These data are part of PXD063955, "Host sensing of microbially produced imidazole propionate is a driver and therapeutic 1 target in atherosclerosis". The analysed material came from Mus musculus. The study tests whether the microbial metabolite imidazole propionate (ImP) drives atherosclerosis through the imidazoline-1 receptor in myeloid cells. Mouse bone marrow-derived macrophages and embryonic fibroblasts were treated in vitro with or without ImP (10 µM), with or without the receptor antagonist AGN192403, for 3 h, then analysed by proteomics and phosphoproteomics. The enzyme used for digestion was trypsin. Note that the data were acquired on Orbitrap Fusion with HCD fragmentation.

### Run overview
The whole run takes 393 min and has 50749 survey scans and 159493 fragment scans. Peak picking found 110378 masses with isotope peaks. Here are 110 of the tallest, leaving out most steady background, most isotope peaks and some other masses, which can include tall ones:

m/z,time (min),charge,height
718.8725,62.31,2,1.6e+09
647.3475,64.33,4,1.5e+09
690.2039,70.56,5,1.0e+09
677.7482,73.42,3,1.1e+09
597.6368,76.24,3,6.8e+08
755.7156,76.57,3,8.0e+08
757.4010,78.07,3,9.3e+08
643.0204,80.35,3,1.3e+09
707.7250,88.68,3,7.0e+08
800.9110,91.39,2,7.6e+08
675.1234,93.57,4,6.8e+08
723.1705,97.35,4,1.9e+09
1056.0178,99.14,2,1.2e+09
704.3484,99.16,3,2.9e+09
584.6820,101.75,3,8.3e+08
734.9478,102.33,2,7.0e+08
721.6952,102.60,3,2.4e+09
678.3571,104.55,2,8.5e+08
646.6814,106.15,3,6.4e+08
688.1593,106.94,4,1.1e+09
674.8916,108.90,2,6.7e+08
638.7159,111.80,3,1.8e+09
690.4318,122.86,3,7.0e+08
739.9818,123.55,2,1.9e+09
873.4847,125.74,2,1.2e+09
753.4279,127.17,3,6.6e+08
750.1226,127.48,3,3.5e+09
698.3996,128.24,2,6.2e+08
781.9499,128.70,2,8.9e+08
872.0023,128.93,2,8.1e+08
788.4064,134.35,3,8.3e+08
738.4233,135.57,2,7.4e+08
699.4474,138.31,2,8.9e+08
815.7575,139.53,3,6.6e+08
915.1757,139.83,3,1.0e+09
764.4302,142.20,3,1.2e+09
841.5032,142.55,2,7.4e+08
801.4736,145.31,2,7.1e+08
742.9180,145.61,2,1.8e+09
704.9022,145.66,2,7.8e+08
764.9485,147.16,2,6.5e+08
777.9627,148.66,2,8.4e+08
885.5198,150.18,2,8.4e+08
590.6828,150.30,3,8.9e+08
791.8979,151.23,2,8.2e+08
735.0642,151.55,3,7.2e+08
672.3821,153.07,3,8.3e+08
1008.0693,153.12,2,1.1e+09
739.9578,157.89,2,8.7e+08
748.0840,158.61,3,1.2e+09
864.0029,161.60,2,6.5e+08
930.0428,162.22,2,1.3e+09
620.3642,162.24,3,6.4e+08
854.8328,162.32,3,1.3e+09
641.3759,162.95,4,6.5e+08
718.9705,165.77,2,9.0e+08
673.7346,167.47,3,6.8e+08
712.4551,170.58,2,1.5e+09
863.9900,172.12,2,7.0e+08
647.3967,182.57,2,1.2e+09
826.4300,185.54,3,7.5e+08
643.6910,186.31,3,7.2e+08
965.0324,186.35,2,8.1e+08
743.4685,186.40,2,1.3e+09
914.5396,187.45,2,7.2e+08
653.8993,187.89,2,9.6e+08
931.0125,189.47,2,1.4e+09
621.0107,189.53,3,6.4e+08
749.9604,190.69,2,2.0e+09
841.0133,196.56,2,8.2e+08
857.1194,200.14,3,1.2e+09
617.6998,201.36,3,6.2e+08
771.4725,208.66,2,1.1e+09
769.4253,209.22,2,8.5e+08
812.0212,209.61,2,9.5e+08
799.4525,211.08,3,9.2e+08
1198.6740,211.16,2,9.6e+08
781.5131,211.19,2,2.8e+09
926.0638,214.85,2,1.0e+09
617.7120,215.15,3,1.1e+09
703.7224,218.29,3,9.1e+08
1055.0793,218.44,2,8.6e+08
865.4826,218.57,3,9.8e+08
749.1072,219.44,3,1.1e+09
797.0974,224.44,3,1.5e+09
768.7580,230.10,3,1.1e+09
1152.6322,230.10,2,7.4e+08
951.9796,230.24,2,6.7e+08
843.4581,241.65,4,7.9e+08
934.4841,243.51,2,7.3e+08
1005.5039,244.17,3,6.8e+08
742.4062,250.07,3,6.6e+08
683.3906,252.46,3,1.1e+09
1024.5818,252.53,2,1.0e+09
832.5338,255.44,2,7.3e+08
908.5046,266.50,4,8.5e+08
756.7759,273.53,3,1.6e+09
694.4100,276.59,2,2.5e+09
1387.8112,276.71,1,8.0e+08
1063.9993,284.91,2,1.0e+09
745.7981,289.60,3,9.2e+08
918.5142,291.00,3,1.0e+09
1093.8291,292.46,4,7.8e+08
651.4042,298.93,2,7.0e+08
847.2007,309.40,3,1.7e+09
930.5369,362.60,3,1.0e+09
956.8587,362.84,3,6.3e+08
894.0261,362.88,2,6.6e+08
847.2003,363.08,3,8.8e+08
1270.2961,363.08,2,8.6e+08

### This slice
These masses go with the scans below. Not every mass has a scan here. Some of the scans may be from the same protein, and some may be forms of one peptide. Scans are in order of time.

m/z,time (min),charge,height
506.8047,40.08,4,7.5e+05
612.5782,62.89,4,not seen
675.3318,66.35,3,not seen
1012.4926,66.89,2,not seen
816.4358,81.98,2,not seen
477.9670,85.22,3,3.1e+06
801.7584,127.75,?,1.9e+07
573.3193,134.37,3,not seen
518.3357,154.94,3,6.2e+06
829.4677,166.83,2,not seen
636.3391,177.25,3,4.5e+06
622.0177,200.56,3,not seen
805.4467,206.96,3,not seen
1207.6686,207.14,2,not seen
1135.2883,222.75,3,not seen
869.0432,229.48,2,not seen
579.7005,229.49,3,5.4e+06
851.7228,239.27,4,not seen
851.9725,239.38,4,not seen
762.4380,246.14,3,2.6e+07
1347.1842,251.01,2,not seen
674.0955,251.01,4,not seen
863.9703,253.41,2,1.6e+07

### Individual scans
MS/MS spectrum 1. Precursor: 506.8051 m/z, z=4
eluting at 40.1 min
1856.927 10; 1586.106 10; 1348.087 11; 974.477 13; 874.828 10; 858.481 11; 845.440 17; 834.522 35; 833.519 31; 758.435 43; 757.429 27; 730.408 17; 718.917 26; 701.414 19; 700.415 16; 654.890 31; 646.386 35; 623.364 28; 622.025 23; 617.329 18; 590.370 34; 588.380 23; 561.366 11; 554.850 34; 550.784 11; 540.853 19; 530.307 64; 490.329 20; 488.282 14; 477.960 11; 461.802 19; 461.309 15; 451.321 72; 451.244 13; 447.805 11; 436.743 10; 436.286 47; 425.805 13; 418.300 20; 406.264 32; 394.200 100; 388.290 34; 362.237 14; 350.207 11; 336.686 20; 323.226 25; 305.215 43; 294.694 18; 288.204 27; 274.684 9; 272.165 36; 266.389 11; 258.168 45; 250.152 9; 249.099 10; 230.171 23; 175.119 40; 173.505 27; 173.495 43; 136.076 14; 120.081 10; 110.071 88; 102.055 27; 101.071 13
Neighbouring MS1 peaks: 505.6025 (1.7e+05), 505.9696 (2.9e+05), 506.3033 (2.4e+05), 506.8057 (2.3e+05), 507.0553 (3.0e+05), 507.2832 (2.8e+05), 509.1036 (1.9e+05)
Best candidate: [TMTpro]-LK[TMTpro]EEAEQHK[TMTpro] 0.99
From: NF-kappa-B essential modulator (Ikbkg, O88522)
Ion assignments: y1 451.321, y2 588.380, y2^2 294.694, b1 418.300, b2^2 425.805, b3^2 490.329, b4^2 554.850, b5^2 590.370, b6^2 654.890, b7^2 718.917, y3-NH3^2 350.207, imm. Q 101.071, imm. E 102.055, imm. H 110.071, tag ion 305.215

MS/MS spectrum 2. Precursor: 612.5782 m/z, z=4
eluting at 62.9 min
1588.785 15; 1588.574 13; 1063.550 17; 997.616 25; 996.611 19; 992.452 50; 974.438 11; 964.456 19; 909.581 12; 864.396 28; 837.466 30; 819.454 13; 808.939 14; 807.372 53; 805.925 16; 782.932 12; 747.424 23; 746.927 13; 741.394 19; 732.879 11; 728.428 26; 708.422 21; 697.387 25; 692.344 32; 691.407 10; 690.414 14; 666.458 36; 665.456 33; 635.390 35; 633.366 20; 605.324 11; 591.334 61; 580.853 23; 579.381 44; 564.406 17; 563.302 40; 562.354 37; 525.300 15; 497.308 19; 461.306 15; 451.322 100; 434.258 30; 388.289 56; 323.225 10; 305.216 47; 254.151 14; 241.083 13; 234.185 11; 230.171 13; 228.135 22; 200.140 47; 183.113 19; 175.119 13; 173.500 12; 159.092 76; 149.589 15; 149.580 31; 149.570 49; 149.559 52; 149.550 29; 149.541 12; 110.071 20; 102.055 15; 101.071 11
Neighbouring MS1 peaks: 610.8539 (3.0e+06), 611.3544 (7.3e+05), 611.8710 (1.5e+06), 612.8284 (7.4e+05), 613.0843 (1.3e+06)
Best candidate: [TMTpro]-EEEDGQWK[TMTpro]EEQK[TMTpro] 0.99
From: Protein SEC13 homolog (Sec13, Q9D1M0)
Ion assignments: y1 451.322, y2 579.381, y3 708.422, y4 837.466, y5^2 635.390, y6^2 728.428, b1 434.258, b2 563.302, b3 692.344, b4 807.372, b5 864.396, b6 992.452, b8^2 805.925, y2-NH3 562.354, y3-H2O 690.414, y4-H2O 819.454, b6-H2O 974.438, a6 964.456, imm. Q 101.071, imm. E 102.055, imm. W 159.092, tag ion 305.216

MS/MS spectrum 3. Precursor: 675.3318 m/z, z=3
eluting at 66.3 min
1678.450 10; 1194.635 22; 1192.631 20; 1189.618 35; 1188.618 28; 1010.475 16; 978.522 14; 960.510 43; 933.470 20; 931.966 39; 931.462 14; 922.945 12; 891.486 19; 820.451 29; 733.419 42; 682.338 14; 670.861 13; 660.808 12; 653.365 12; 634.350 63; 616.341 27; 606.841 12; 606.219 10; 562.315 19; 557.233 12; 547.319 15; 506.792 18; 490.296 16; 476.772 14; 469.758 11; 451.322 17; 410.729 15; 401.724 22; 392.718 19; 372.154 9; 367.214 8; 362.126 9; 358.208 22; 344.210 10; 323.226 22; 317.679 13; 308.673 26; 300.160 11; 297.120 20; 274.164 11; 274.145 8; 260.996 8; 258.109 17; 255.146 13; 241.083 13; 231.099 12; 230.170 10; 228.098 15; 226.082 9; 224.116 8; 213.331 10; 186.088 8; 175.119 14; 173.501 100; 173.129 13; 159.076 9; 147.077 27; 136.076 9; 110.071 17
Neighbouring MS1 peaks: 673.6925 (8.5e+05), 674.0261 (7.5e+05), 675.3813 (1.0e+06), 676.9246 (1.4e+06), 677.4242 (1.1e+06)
Best candidate: [TMTpro]-GQGSVSASITEGQQNEQ 0.99
From: Protein SEC13 homolog (Sec13, Q9D1M0)
Ion assignments: y1 147.077, b2 490.296, b3 547.319, b4 634.350, b5 733.419, b6 820.451, b7 891.486, b8 978.522, y2-H2O 258.109, y3-H2O 372.154, b4-H2O 616.341, b8-H2O 960.510

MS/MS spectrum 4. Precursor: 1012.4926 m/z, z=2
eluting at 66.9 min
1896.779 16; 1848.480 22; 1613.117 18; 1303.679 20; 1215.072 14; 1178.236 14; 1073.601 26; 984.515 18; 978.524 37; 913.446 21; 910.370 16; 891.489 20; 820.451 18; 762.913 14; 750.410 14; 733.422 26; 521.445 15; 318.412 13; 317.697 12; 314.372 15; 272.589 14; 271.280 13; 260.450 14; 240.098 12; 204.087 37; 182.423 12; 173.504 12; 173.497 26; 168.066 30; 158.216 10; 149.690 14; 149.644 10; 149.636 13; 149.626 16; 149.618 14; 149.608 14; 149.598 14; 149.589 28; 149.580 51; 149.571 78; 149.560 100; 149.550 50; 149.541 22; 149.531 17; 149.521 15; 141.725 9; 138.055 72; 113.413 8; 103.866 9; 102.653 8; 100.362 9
The same neutral mass as scan 3, in a different charge state. Shared peaks include scan 3's b5, b6, b7 and b8.
Best candidate: [TMTpro]-GQGSVSASITEGQQNEQ 0.90
From: Protein SEC13 homolog (Sec13, Q9D1M0)
Ion assignments: b5 733.422, b6 820.451, b7 891.489, b8 978.524, b9-H2O 1073.601, b11-H2O 1303.679

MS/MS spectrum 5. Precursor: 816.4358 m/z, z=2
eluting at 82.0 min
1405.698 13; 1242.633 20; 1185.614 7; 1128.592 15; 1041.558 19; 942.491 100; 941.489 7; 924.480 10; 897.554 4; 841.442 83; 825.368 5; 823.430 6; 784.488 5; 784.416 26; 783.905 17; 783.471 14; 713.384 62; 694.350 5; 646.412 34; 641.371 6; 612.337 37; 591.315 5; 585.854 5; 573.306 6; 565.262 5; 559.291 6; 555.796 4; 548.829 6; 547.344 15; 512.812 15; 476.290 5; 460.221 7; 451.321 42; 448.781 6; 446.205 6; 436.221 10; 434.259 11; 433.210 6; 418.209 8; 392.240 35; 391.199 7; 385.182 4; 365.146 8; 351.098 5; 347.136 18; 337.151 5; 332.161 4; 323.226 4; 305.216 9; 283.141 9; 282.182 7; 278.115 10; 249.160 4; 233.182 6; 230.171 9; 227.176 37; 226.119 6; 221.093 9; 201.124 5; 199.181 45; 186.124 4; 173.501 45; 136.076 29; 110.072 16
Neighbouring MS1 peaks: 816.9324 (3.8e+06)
Best candidate: unidentified

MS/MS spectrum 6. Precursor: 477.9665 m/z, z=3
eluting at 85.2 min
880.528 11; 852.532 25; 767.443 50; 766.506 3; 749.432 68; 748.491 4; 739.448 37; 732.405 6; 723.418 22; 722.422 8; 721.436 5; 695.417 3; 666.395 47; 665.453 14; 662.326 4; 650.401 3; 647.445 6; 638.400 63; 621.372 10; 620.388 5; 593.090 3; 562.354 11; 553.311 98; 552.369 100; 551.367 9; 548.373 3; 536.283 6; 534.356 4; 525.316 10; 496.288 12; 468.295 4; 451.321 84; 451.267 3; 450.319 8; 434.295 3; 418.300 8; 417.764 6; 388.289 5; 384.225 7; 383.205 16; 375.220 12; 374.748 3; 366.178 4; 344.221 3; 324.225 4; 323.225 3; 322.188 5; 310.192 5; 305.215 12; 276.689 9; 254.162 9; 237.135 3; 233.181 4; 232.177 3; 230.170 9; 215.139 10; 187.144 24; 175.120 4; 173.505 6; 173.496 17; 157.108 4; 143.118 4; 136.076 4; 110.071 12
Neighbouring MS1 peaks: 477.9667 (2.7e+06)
Best candidate: RPELGITLTK[TMTpro] 0.99
From: Glycogenin-1 (Gyg1, Q9R062)
Ion assignments: y1 451.321, y2 552.369, y2^2 276.689, y3 665.453, y4 766.506, y9^2 638.400, b2 254.162, b3 383.205, b4 496.288, b5 553.311, b6 666.395, b7 767.443, b7^2 384.225, b8 880.528, y1-NH3 434.295, y2-H2O 534.356, y3-H2O 647.445, y3-H2O^2 324.225, y4-H2O 748.491, y4-H2O^2 374.748, b2-NH3 237.135, b3-NH3 366.178, b5-NH3 536.283, b7-H2O 749.432, b7-H2O^2 375.220, a4 468.295, a5 525.316, a7 739.448, a8 852.532, internal-IT-CO 187.144, internal-IT 215.139, tag ion 305.215

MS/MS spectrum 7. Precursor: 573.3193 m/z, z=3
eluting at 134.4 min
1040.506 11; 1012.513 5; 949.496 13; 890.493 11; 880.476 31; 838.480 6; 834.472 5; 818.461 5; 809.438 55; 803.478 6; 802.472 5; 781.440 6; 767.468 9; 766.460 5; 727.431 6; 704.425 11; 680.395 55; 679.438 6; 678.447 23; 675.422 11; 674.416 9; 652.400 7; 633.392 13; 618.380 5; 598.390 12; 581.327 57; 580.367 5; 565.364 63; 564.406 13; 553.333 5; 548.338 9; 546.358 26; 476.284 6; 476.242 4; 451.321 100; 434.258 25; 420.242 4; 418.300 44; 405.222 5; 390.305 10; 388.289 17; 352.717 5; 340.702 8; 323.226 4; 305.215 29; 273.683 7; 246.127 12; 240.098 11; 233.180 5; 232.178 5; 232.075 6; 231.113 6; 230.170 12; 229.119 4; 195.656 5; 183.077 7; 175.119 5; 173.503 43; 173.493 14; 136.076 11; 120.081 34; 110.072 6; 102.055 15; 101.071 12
Best candidate: [TMTpro]-EFVEAC[Carbamidomethyl]LNK[TMTpro] 0.99
From: Serine/threonine-protein kinase 24 (Stk24, Q99KH8) (or a close relative)
Ion assignments: y1 451.321, y2 565.364, y3 678.447, y4 838.480, b1 434.258, b2 581.327, b3 680.395, b4 809.438, b5 880.476, b6 1040.506, y2-NH3 548.338, a2 553.333, a3 652.400, a4 781.440, a6 1012.513, internal-VE 229.119, internal-AC[Carbamidomethyl] 232.075, imm. E 102.055, imm. F 120.081, tag ion 305.215

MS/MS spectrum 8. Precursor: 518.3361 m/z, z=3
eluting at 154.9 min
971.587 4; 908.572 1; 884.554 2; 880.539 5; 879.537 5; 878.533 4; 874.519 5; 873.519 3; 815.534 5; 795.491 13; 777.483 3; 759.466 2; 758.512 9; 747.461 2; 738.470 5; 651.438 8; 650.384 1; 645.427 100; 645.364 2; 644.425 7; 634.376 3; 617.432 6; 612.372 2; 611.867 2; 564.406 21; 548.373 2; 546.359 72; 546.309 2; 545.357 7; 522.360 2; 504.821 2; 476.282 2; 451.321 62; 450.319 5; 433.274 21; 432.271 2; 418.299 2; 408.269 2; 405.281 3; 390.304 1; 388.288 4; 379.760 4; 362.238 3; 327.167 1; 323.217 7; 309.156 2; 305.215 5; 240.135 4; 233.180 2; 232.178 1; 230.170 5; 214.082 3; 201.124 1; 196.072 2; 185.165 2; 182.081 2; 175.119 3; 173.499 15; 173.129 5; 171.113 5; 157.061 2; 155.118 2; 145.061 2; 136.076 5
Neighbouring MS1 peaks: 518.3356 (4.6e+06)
Best candidate: [TMTpro]-GALVLGSSLK[TMTpro] 0.99
From: Glycogenin-1 (Gyg1, Q9R062)
Ion assignments: y1 451.321, y2 564.406, y3 651.438, y4 738.470, y5 795.491, y6 908.572, b1 362.238, b2 433.274, b3 546.359, b4 645.427, b5 758.512, b6 815.534, y5-H2O 777.483, b7-H2O 884.554, b8-H2O 971.587, a2 405.281, a4 617.432, internal-GS 145.061, internal-LG 171.113, internal-SL-CO 173.129, internal-SL 201.124, tag ion 305.215

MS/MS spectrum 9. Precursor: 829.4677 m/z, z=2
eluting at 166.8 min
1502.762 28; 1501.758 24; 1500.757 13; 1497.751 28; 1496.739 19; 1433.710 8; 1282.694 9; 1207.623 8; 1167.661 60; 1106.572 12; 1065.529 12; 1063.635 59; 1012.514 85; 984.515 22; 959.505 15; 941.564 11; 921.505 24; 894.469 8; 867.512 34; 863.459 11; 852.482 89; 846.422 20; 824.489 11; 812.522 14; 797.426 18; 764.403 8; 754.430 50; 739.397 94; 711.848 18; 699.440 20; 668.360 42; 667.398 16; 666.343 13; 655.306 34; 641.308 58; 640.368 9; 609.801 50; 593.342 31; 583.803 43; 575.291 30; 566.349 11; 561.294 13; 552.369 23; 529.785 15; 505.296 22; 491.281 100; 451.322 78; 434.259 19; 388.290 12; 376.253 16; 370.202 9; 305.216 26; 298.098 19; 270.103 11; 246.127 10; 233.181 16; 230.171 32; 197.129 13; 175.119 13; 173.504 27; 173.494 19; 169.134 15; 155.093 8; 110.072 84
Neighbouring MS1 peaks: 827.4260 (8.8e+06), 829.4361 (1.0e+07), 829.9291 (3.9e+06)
Best candidate: [TMTpro]-ADPEELFTK[TMTpro] 0.99
From: Serine/threonine-protein kinase 24 (Stk24, Q99KH8) (or a close relative)
Ion assignments: y1 451.322, y2 552.369, y3 699.440, y4 812.522, y5 941.564, y7 1167.661, y8 1282.694, b1 376.253, b2 491.281, b5 846.422, b6 959.505, b7 1106.572, b8 1207.623, tag ion 305.216
Likely interfering peptide: [TMTpro]-EAYALC[Carbamidomethyl]HC[Carbamidomethyl]LPVLSTDK[TMTpro] (3+, m/z 829.11): b2 505.296, y2 566.349, y3 667.398, b3 668.360, b4 739.397, y4 754.430, b5 852.482, y5 867.512, b6 1012.514, y7 1063.635

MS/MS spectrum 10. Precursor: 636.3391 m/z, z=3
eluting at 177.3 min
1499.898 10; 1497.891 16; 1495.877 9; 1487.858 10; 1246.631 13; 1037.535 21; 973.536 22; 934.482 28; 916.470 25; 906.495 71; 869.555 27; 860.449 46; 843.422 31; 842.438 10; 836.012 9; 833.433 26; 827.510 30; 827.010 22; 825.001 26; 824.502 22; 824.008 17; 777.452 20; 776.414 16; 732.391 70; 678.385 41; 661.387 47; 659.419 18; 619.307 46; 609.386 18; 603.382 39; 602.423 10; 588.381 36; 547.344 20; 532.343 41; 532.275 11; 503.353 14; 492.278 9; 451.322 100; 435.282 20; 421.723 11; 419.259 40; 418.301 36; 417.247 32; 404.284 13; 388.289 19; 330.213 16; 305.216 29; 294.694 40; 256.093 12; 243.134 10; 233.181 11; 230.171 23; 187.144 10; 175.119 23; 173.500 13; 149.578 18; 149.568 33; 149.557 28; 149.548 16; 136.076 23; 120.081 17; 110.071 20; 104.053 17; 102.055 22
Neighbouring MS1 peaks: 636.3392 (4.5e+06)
Best candidate: [TMTpro]-NLEN[Deamidated]GTLQLSDLER 0.99
From: Serine/threonine-protein kinase 24 (Stk24, Q99KH8)
Ion assignments: y1 175.119, y3 417.247, y4 532.275, y5 619.307, y6 732.391, y7 860.449, y8 973.536, y11 1246.631, b1 419.259, b2 532.343, b3 661.387, b4 776.414, b5 833.433, b6 934.482, y7-H2O 842.438, y7-NH3 843.422, y7-H2O^2 421.723, b6-H2O 916.470, a6 906.495, imm. E 102.055, tag ion 305.216

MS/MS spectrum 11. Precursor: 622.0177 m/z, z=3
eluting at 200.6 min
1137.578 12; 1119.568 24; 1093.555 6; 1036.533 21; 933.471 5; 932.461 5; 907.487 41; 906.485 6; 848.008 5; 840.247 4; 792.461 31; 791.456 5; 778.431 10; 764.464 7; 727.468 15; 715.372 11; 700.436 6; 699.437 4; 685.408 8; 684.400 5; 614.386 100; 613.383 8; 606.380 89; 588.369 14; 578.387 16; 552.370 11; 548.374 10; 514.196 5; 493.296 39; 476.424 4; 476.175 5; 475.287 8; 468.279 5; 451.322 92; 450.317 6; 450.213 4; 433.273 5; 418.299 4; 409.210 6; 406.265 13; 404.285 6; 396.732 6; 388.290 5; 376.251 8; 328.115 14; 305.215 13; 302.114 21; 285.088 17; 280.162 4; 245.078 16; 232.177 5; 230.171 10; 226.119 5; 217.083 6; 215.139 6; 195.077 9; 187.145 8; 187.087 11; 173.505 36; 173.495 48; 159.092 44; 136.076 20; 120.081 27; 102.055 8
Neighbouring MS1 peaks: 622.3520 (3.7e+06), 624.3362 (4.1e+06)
Best candidate: [TMTpro]-TSIWDETLYK[TMTpro] 0.99
From: Ras-related GTP-binding protein A (Rraga, Q80X95) (or a close relative)
Ion assignments: y1 451.322, y2 614.386, y3 727.468, b1 406.265, b2 493.296, b3 606.380, b4 792.461, b5 907.487, b6 1036.533, b7 1137.578, b2-H2O 475.287, b3-H2O 588.369, b7-H2O 1119.568, a3 578.387, a4 764.464, internal-TL-CO 187.145, internal-TL 215.139, internal-DE-CO 217.083, internal-DE 245.078, internal-WD 302.114, imm. E 102.055, imm. Y 136.076, imm. W 159.092, tag ion 305.215

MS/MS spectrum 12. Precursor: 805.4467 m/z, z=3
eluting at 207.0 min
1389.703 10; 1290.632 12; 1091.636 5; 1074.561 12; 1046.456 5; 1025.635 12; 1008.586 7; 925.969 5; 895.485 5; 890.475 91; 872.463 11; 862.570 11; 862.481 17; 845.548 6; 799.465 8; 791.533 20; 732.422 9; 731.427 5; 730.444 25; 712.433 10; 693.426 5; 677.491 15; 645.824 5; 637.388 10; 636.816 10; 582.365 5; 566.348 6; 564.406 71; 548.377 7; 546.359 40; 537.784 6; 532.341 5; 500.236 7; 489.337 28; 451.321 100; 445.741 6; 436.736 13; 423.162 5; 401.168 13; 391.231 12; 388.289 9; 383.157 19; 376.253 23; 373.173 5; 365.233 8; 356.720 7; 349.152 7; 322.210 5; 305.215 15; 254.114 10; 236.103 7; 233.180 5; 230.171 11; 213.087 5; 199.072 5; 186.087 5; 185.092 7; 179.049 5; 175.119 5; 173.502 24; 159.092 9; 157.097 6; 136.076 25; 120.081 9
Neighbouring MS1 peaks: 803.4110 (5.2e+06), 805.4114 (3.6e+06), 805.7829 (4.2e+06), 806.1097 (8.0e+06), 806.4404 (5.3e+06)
Best candidate: [TMTpro]-ALGPSC[Carbamidomethyl]PSSEVYANLIK[TMTpro] 0.99
From: 2'-5'-oligoadenylate synthase-like protein 1 (Oasl1, Q8VI94)
Ion assignments: y1 451.321, y2 564.406, y3 677.491, y4 791.533, y5 862.570, y6 1025.635, b1 376.253, b2 489.337, b3 546.359, b5 730.444, b6 890.475, b8 1074.561, b10 1290.632, b11 1389.703, y5-NH3 845.548, b5-H2O 712.433, b6-H2O 872.463, a6 862.481, internal-PS-CO 157.097, internal-PS 185.092, internal-AN 186.087, internal-YAN 349.152, internal-PSSE 401.168, internal-PSSEV 500.236, imm. Y 136.076, tag ion 305.215

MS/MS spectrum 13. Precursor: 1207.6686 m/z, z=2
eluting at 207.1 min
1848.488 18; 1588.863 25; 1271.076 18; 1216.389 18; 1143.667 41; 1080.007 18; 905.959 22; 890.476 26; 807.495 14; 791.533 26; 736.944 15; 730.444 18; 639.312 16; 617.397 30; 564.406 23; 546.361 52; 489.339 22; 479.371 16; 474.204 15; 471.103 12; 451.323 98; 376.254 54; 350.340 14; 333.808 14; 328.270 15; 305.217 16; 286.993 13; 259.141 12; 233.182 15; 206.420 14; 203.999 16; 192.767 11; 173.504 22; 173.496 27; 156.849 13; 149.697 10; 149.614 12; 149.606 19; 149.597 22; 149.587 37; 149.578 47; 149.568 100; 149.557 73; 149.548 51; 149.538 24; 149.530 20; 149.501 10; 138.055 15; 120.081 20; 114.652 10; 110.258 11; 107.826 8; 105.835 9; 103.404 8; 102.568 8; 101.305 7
The same neutral mass as scan 12, at another charge and at about the same time. The peaks in common include that scan's b1, b2, b3, b5, b6, y1, y2 and y4.
Best candidate: [TMTpro]-ALGPSC[Carbamidomethyl]PSSEVYANLIK[TMTpro] 0.99
From: 2'-5'-oligoadenylate synthase-like protein 1 (Oasl1, Q8VI94)
Ion assignments: y1 451.323, y2 564.406, y4 791.533, b1 376.254, b2 489.339, b3 546.361, b5 730.444, b6 890.476, tag ion 305.217

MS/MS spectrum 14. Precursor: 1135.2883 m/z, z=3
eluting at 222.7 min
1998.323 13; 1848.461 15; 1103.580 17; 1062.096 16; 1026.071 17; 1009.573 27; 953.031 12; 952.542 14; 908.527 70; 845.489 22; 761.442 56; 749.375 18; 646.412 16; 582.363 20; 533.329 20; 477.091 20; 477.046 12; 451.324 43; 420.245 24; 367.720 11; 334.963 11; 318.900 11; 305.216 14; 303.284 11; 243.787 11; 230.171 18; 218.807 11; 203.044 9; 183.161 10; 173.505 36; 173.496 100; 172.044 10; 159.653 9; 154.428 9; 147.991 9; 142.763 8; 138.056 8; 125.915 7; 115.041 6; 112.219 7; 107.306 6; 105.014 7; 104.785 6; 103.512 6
Best candidate: [TMTpro]-DLLN[Deamidated]GVK[TMTpro]PQDVDFATTATPTQMK[TMTpro] 0.99
From: CCA tRNA nucleotidyltransferase 1, mitochondrial (Trnt1, Q8K1J6)
Ion assignments: y1 451.324, y2 582.363, y5 908.527, y6 1009.573, b1 420.245, b2 533.329, b3 646.412, b4 761.442, b10^2 845.489, b12^2 952.542, b13^2 1026.071, tag ion 305.216

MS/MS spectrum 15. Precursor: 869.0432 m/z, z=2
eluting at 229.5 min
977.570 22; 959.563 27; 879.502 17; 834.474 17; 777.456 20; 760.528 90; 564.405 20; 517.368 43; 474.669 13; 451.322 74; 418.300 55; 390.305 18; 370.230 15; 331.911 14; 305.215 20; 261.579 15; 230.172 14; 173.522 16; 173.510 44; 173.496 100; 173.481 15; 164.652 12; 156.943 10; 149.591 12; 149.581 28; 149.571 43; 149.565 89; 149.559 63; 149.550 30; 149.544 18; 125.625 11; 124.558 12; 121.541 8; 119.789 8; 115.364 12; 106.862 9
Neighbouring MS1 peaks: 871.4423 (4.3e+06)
Best candidate: [TMTpro]-IVMETVPVLK[TMTpro] 0.99
From: NF-kappa-B essential modulator (Ikbkg, O88522)
Ion assignments: y1 451.322, y2 564.405, y4 760.528, b1 418.300, b2 517.368, b4 777.456, b6 977.570, b6-H2O 959.563, a1 390.305, tag ion 305.215

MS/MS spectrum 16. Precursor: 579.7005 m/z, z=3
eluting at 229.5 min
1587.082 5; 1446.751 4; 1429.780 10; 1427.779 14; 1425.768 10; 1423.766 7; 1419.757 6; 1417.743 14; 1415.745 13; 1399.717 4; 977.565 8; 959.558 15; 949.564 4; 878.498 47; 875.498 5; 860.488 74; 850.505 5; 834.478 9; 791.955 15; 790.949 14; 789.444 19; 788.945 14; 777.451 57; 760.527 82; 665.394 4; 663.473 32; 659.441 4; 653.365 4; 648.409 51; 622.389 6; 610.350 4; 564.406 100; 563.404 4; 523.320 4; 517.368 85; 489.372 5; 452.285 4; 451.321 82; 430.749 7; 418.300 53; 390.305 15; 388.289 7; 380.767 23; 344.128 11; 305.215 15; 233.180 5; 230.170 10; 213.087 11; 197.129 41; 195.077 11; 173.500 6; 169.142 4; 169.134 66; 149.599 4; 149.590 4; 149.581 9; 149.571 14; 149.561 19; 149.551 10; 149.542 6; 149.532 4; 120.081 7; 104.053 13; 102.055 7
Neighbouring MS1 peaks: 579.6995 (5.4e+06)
The same neutral mass as scan 15, in a different charge state and at about the same time. The peaks in common include that scan's b1, b2, b4, b6, y1, y2 and y4.
Best candidate: [TMTpro]-IVMETVPVLK[TMTpro] 0.99
From: NF-kappa-B essential modulator (Ikbkg, O88522)
Ion assignments: y1 451.321, y2 564.406, y3 663.473, y4 760.527, y4^2 380.767, b1 418.300, b2 517.368, b3 648.409, b4 777.451, b5 878.498, b6 977.565, b5-H2O 860.488, b6-H2O 959.558, a1 390.305, a2 489.372, a5 850.505, internal-VP-CO 169.134, internal-VP 197.129, imm. E 102.055, imm. M 104.053, tag ion 305.215

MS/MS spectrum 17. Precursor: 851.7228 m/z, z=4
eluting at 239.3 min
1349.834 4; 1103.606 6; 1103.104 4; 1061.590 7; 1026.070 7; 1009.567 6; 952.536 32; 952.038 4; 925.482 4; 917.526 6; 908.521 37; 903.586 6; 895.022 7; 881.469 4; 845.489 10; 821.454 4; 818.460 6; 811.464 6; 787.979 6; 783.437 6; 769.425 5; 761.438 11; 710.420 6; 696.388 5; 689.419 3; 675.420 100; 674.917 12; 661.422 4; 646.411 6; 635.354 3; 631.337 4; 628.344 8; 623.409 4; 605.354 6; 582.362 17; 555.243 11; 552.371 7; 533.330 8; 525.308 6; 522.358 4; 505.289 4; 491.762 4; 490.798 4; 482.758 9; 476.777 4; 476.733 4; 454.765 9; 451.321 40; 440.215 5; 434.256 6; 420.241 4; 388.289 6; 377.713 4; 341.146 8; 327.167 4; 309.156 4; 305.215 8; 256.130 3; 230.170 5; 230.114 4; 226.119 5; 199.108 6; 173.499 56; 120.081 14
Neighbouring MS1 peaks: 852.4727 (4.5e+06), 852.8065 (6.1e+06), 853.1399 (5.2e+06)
The same neutral mass as scan 14, at another charge, but 17 min later. Recurring here: that scan's b4, b10^2, b12^2, b13^2, y1, y2, y5 and y6.
Best candidate: [TMTpro]-DLLN[Deamidated]GVK[TMTpro]PQDVDFATTATPTQMK[TMTpro] 0.99
From: CCA tRNA nucleotidyltransferase 1, mitochondrial (Trnt1, Q8K1J6)
Ion assignments: y1 451.321, y2 582.362, y3 710.420, y4 811.464, y5 908.521, y5^2 454.765, y6 1009.567, y6^2 505.289, b1 420.241, b2 533.330, b3 646.411, b4 761.438, b5 818.460, b6 917.526, b7 1349.834, b7^2 675.420, b9^2 787.979, b10^2 845.489, b11^2 895.022, b12^2 952.536, b13^2 1026.070, b14^2 1061.590, b15-H2O^2 1103.104, b15-NH3^2 1103.606, internal-TP 199.108, internal-PQ 226.119, internal-TQ 230.114, internal-PTQ-H2O 309.156, internal-PTQ 327.167, internal-PQD 341.146, internal-PQDV 440.215, internal-PQDVD 555.243, imm. F 120.081, tag ion 305.215

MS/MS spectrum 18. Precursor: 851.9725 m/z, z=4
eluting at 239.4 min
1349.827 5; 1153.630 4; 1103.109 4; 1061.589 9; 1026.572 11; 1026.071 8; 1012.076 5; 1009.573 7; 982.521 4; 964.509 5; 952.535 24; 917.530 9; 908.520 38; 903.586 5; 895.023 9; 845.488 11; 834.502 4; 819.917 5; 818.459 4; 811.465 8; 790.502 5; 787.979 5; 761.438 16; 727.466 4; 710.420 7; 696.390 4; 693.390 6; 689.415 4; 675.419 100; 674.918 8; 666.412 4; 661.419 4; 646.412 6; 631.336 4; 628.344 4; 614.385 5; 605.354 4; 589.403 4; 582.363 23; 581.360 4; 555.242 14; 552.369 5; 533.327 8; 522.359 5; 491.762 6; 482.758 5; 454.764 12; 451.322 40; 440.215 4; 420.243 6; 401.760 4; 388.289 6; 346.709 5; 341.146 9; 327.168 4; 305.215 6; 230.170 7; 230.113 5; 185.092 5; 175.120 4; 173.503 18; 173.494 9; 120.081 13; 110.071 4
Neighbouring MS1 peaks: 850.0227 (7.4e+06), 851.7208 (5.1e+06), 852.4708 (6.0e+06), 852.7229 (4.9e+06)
Best candidate: [TMTpro]-DLLN[Deamidated]GVK[TMTpro]PQDVDFATTATPTQMK[TMTpro] via the M+1 peak 0.90
From: CCA tRNA nucleotidyltransferase 1, mitochondrial (Trnt1, Q8K1J6)
Ion assignments: y1 451.322, y2 582.363, y3 710.420, y4 811.465, y5 908.520, y5^2 454.764, y6 1009.573, b1 420.243, b2 533.327, b3 646.412, b4 761.438, b5 818.459, b6 917.530, b7 1349.827, b7^2 675.419, b9^2 787.979, b10^2 845.488, b11^2 895.023, b12^2 952.535, b13^2 1026.071, b14^2 1061.589, y3-NH3 693.390, b7-H2O^2 666.412, b15-H2O^2 1103.109, b16-H2O^2 1153.630, internal-TQ 230.113, internal-PTQ 327.168, internal-PQD 341.146, internal-PQDV 440.215, internal-PQDVD 555.242, internal-GVK[TMTpro] 589.403, imm. F 120.081, tag ion 305.215, b13^2 isotope 1026.572

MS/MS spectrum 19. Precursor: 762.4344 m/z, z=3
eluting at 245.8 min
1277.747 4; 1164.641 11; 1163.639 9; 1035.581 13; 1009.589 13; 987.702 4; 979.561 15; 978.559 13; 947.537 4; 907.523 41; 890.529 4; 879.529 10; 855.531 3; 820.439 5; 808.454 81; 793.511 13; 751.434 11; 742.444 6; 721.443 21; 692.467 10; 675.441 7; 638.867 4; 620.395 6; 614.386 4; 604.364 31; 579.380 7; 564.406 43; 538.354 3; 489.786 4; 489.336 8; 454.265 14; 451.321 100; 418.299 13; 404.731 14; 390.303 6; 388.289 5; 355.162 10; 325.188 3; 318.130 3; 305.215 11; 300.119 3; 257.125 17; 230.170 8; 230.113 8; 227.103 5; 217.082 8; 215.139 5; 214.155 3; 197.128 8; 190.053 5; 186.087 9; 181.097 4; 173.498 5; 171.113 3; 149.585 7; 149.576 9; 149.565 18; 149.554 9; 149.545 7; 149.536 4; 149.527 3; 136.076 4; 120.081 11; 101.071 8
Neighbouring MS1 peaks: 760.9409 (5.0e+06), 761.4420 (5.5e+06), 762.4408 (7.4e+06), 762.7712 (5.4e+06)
Best candidate: [TMTpro]-LADFGVAGQLTDTQIK[TMTpro] 0.99
From: Serine/threonine-protein kinase 24 (Stk24, Q99KH8) (or a close relative)
Ion assignments: y1 451.321, y2 564.406, y3 692.467, y4 793.511, y6 1009.589, b1 418.299, b2 489.336, b3 604.364, b4 751.434, b5 808.454, b6 907.523, b7 978.559, b8 1035.581, b9 1163.639, y3-NH3 675.441, y5-H2O 890.529, a1 390.303, a6 879.529, internal-VA 171.113, internal-GQ 186.087, internal-LT-H2O 197.128, internal-LT 215.139, internal-TD 217.082, internal-TQ 230.113, internal-AGQ 257.125, internal-TDT-H2O 300.119, internal-TDT 318.130, imm. Q 101.071, imm. F 120.081, tag ion 305.215, b7 isotope 979.561, b9 isotope 1164.641

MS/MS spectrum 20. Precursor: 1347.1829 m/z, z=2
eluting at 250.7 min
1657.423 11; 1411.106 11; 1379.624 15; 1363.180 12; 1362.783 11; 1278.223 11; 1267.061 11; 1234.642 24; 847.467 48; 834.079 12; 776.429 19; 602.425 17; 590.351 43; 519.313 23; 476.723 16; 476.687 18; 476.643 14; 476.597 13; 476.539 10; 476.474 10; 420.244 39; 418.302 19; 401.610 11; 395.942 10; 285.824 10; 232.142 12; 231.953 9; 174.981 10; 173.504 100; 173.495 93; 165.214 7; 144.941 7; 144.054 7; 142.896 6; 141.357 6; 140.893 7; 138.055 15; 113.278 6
Best candidate: [TMTpro]-DVAWAPSIGLPTSTIASC[Carbamidomethyl]SQDGR 0.90
From: Protein SEC13 homolog (Sec13, Q9D1M0)
Ion assignments: y2 232.142, y13 1379.624, b1 420.244, b2 519.313, b3 590.351, b4 776.429, b5 847.467

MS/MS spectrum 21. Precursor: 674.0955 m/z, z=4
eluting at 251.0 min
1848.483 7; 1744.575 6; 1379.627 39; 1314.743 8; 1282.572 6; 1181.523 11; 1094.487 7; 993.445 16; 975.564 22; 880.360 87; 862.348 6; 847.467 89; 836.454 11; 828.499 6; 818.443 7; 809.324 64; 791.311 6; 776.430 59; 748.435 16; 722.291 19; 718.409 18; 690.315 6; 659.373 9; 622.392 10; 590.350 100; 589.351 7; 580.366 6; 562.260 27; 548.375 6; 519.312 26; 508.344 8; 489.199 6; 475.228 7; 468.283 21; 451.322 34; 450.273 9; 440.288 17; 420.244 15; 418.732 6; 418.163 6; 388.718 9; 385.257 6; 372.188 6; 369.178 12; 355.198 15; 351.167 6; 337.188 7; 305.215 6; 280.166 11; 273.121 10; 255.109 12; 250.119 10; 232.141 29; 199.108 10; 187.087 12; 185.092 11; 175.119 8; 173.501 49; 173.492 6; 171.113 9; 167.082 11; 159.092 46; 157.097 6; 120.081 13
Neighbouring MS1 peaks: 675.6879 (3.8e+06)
The same neutral mass as scan 20, in a different charge state and at about the same time. Shared peaks include scan 20's b1, b2, b3, b4, b5, y2 and y13.
Best candidate: [TMTpro]-DVAWAPSIGLPTSTIASC[Carbamidomethyl]SQDGR 0.99
From: Protein SEC13 homolog (Sec13, Q9D1M0)
Ion assignments: y1 175.119, y2 232.141, y4 475.228, y5 562.260, y6 722.291, y7 809.324, y8 880.360, y9 993.445, y10 1094.487, y11 1181.523, y12 1282.572, y13 1379.627, y13^2 690.315, b1 420.244, b2 519.312, b3 590.350, b4 776.430, b5 847.467, b10 1314.743, y5-NH3^2 273.121, y7-H2O 791.311, y8-H2O 862.348, a4 748.435, internal-PS-CO 157.097, internal-PS-H2O 167.082, internal-VA 171.113, internal-PS 185.092, internal-PT 199.108, internal-PSIG 355.198, internal-PSIGL 468.283, imm. W 159.092, tag ion 305.215

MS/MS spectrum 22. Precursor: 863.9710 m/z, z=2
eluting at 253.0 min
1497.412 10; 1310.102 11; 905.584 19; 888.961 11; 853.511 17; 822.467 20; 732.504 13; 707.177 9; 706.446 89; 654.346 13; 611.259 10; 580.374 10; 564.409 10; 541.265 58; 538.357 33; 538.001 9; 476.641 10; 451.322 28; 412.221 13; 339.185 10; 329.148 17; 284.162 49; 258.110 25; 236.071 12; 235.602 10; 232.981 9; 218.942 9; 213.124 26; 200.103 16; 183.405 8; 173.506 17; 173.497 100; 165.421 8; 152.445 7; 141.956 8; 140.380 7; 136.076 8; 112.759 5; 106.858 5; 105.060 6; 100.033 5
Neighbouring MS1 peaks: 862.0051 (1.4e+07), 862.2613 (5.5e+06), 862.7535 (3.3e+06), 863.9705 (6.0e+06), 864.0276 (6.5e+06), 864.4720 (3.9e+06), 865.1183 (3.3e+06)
Best candidate: [Acetyl]-AVAQELYGFPASK[TMTpro] 0.99
From: 2'-5'-oligoadenylate synthase-like protein 1 (Oasl1, Q8VI94)
Ion assignments: y1 451.322, y2 538.357, y4 706.446, y5 853.511, b2 213.124, b3 284.162, b4 412.221, b5 541.265, b6 654.346, internal-AQ 200.103, internal-QE 258.110, internal-AQE 329.148, imm. Y 136.076

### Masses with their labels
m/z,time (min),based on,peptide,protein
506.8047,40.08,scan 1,[TMTpro]-LK[TMTpro]EEAEQHK[TMTpro],Ikbkg
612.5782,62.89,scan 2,[TMTpro]-EEEDGQWK[TMTpro]EEQK[TMTpro],Sec13
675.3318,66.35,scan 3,[TMTpro]-GQGSVSASITEGQQNEQ,Sec13
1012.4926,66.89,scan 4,[TMTpro]-GQGSVSASITEGQQNEQ,Sec13
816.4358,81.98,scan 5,unlabelled,-
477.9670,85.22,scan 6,RPELGITLTK[TMTpro],Gyg1
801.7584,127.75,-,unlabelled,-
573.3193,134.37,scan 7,[TMTpro]-EFVEAC[Carbamidomethyl]LNK[TMTpro],Stk24 (or a close relative)
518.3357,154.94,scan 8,[TMTpro]-GALVLGSSLK[TMTpro],Gyg1
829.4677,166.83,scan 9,[TMTpro]-ADPEELFTK[TMTpro],Stk24 (or a close relative)
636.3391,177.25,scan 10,[TMTpro]-NLEN[Deamidated]GTLQLSDLER,Stk24
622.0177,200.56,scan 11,[TMTpro]-TSIWDETLYK[TMTpro],Rraga (or a close relative)
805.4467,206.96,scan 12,[TMTpro]-ALGPSC[Carbamidomethyl]PSSEVYANLIK[TMTpro],Oasl1
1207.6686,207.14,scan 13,[TMTpro]-ALGPSC[Carbamidomethyl]PSSEVYANLIK[TMTpro],Oasl1
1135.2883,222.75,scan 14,[TMTpro]-DLLN[Deamidated]GVK[TMTpro]PQDVDFATTATPTQMK[TMTpro],Trnt1
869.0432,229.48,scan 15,[TMTpro]-IVMETVPVLK[TMTpro],Ikbkg
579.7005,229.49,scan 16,[TMTpro]-IVMETVPVLK[TMTpro],Ikbkg
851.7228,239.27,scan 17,[TMTpro]-DLLN[Deamidated]GVK[TMTpro]PQDVDFATTATPTQMK[TMTpro],Trnt1
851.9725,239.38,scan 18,[TMTpro]-DLLN[Deamidated]GVK[TMTpro]PQDVDFATTATPTQMK[TMTpro] via the M+1 peak,Trnt1
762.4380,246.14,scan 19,[TMTpro]-LADFGVAGQLTDTQIK[TMTpro],Stk24 (or a close relative)
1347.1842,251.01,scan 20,[TMTpro]-DVAWAPSIGLPTSTIASC[Carbamidomethyl]SQDGR,Sec13
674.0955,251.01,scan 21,[TMTpro]-DVAWAPSIGLPTSTIASC[Carbamidomethyl]SQDGR,Sec13
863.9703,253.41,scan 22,[Acetyl]-AVAQELYGFPASK[TMTpro],Oasl1

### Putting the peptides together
- Scans 1, 15 and 16: 2 peptides of NF-kappa-B essential modulator (Ikbkg, O88522). These scans cover residues 277-295 of its 412 residues.
- Scans 2, 3, 4, 20 and 21: 3 peptides of Protein SEC13 homolog (Sec13, Q9D1M0). These scans cover residues 196-207, 217-239 and 306-322 of its 322 residues.
- Scans 6 and 8: 2 peptides of Glycogenin-1 (Gyg1, Q9R062). These scans cover residues 18-27 and 77-86 of its 333 residues.
- Scans 7, 9, 10 and 19: 4 peptides of Serine/threonine-protein kinase 24 (Stk24, Q99KH8). These scans cover residues 18-26, 160-175, 249-257 and 336-349 of its 431 residues. 3 of the peptides could also come from a close relative.
- Scans 12, 13 and 22: 2 peptides of 2'-5'-oligoadenylate synthase-like protein 1 (Oasl1, Q8VI94). These scans cover residues 2-14 and 159-175 of its 511 residues.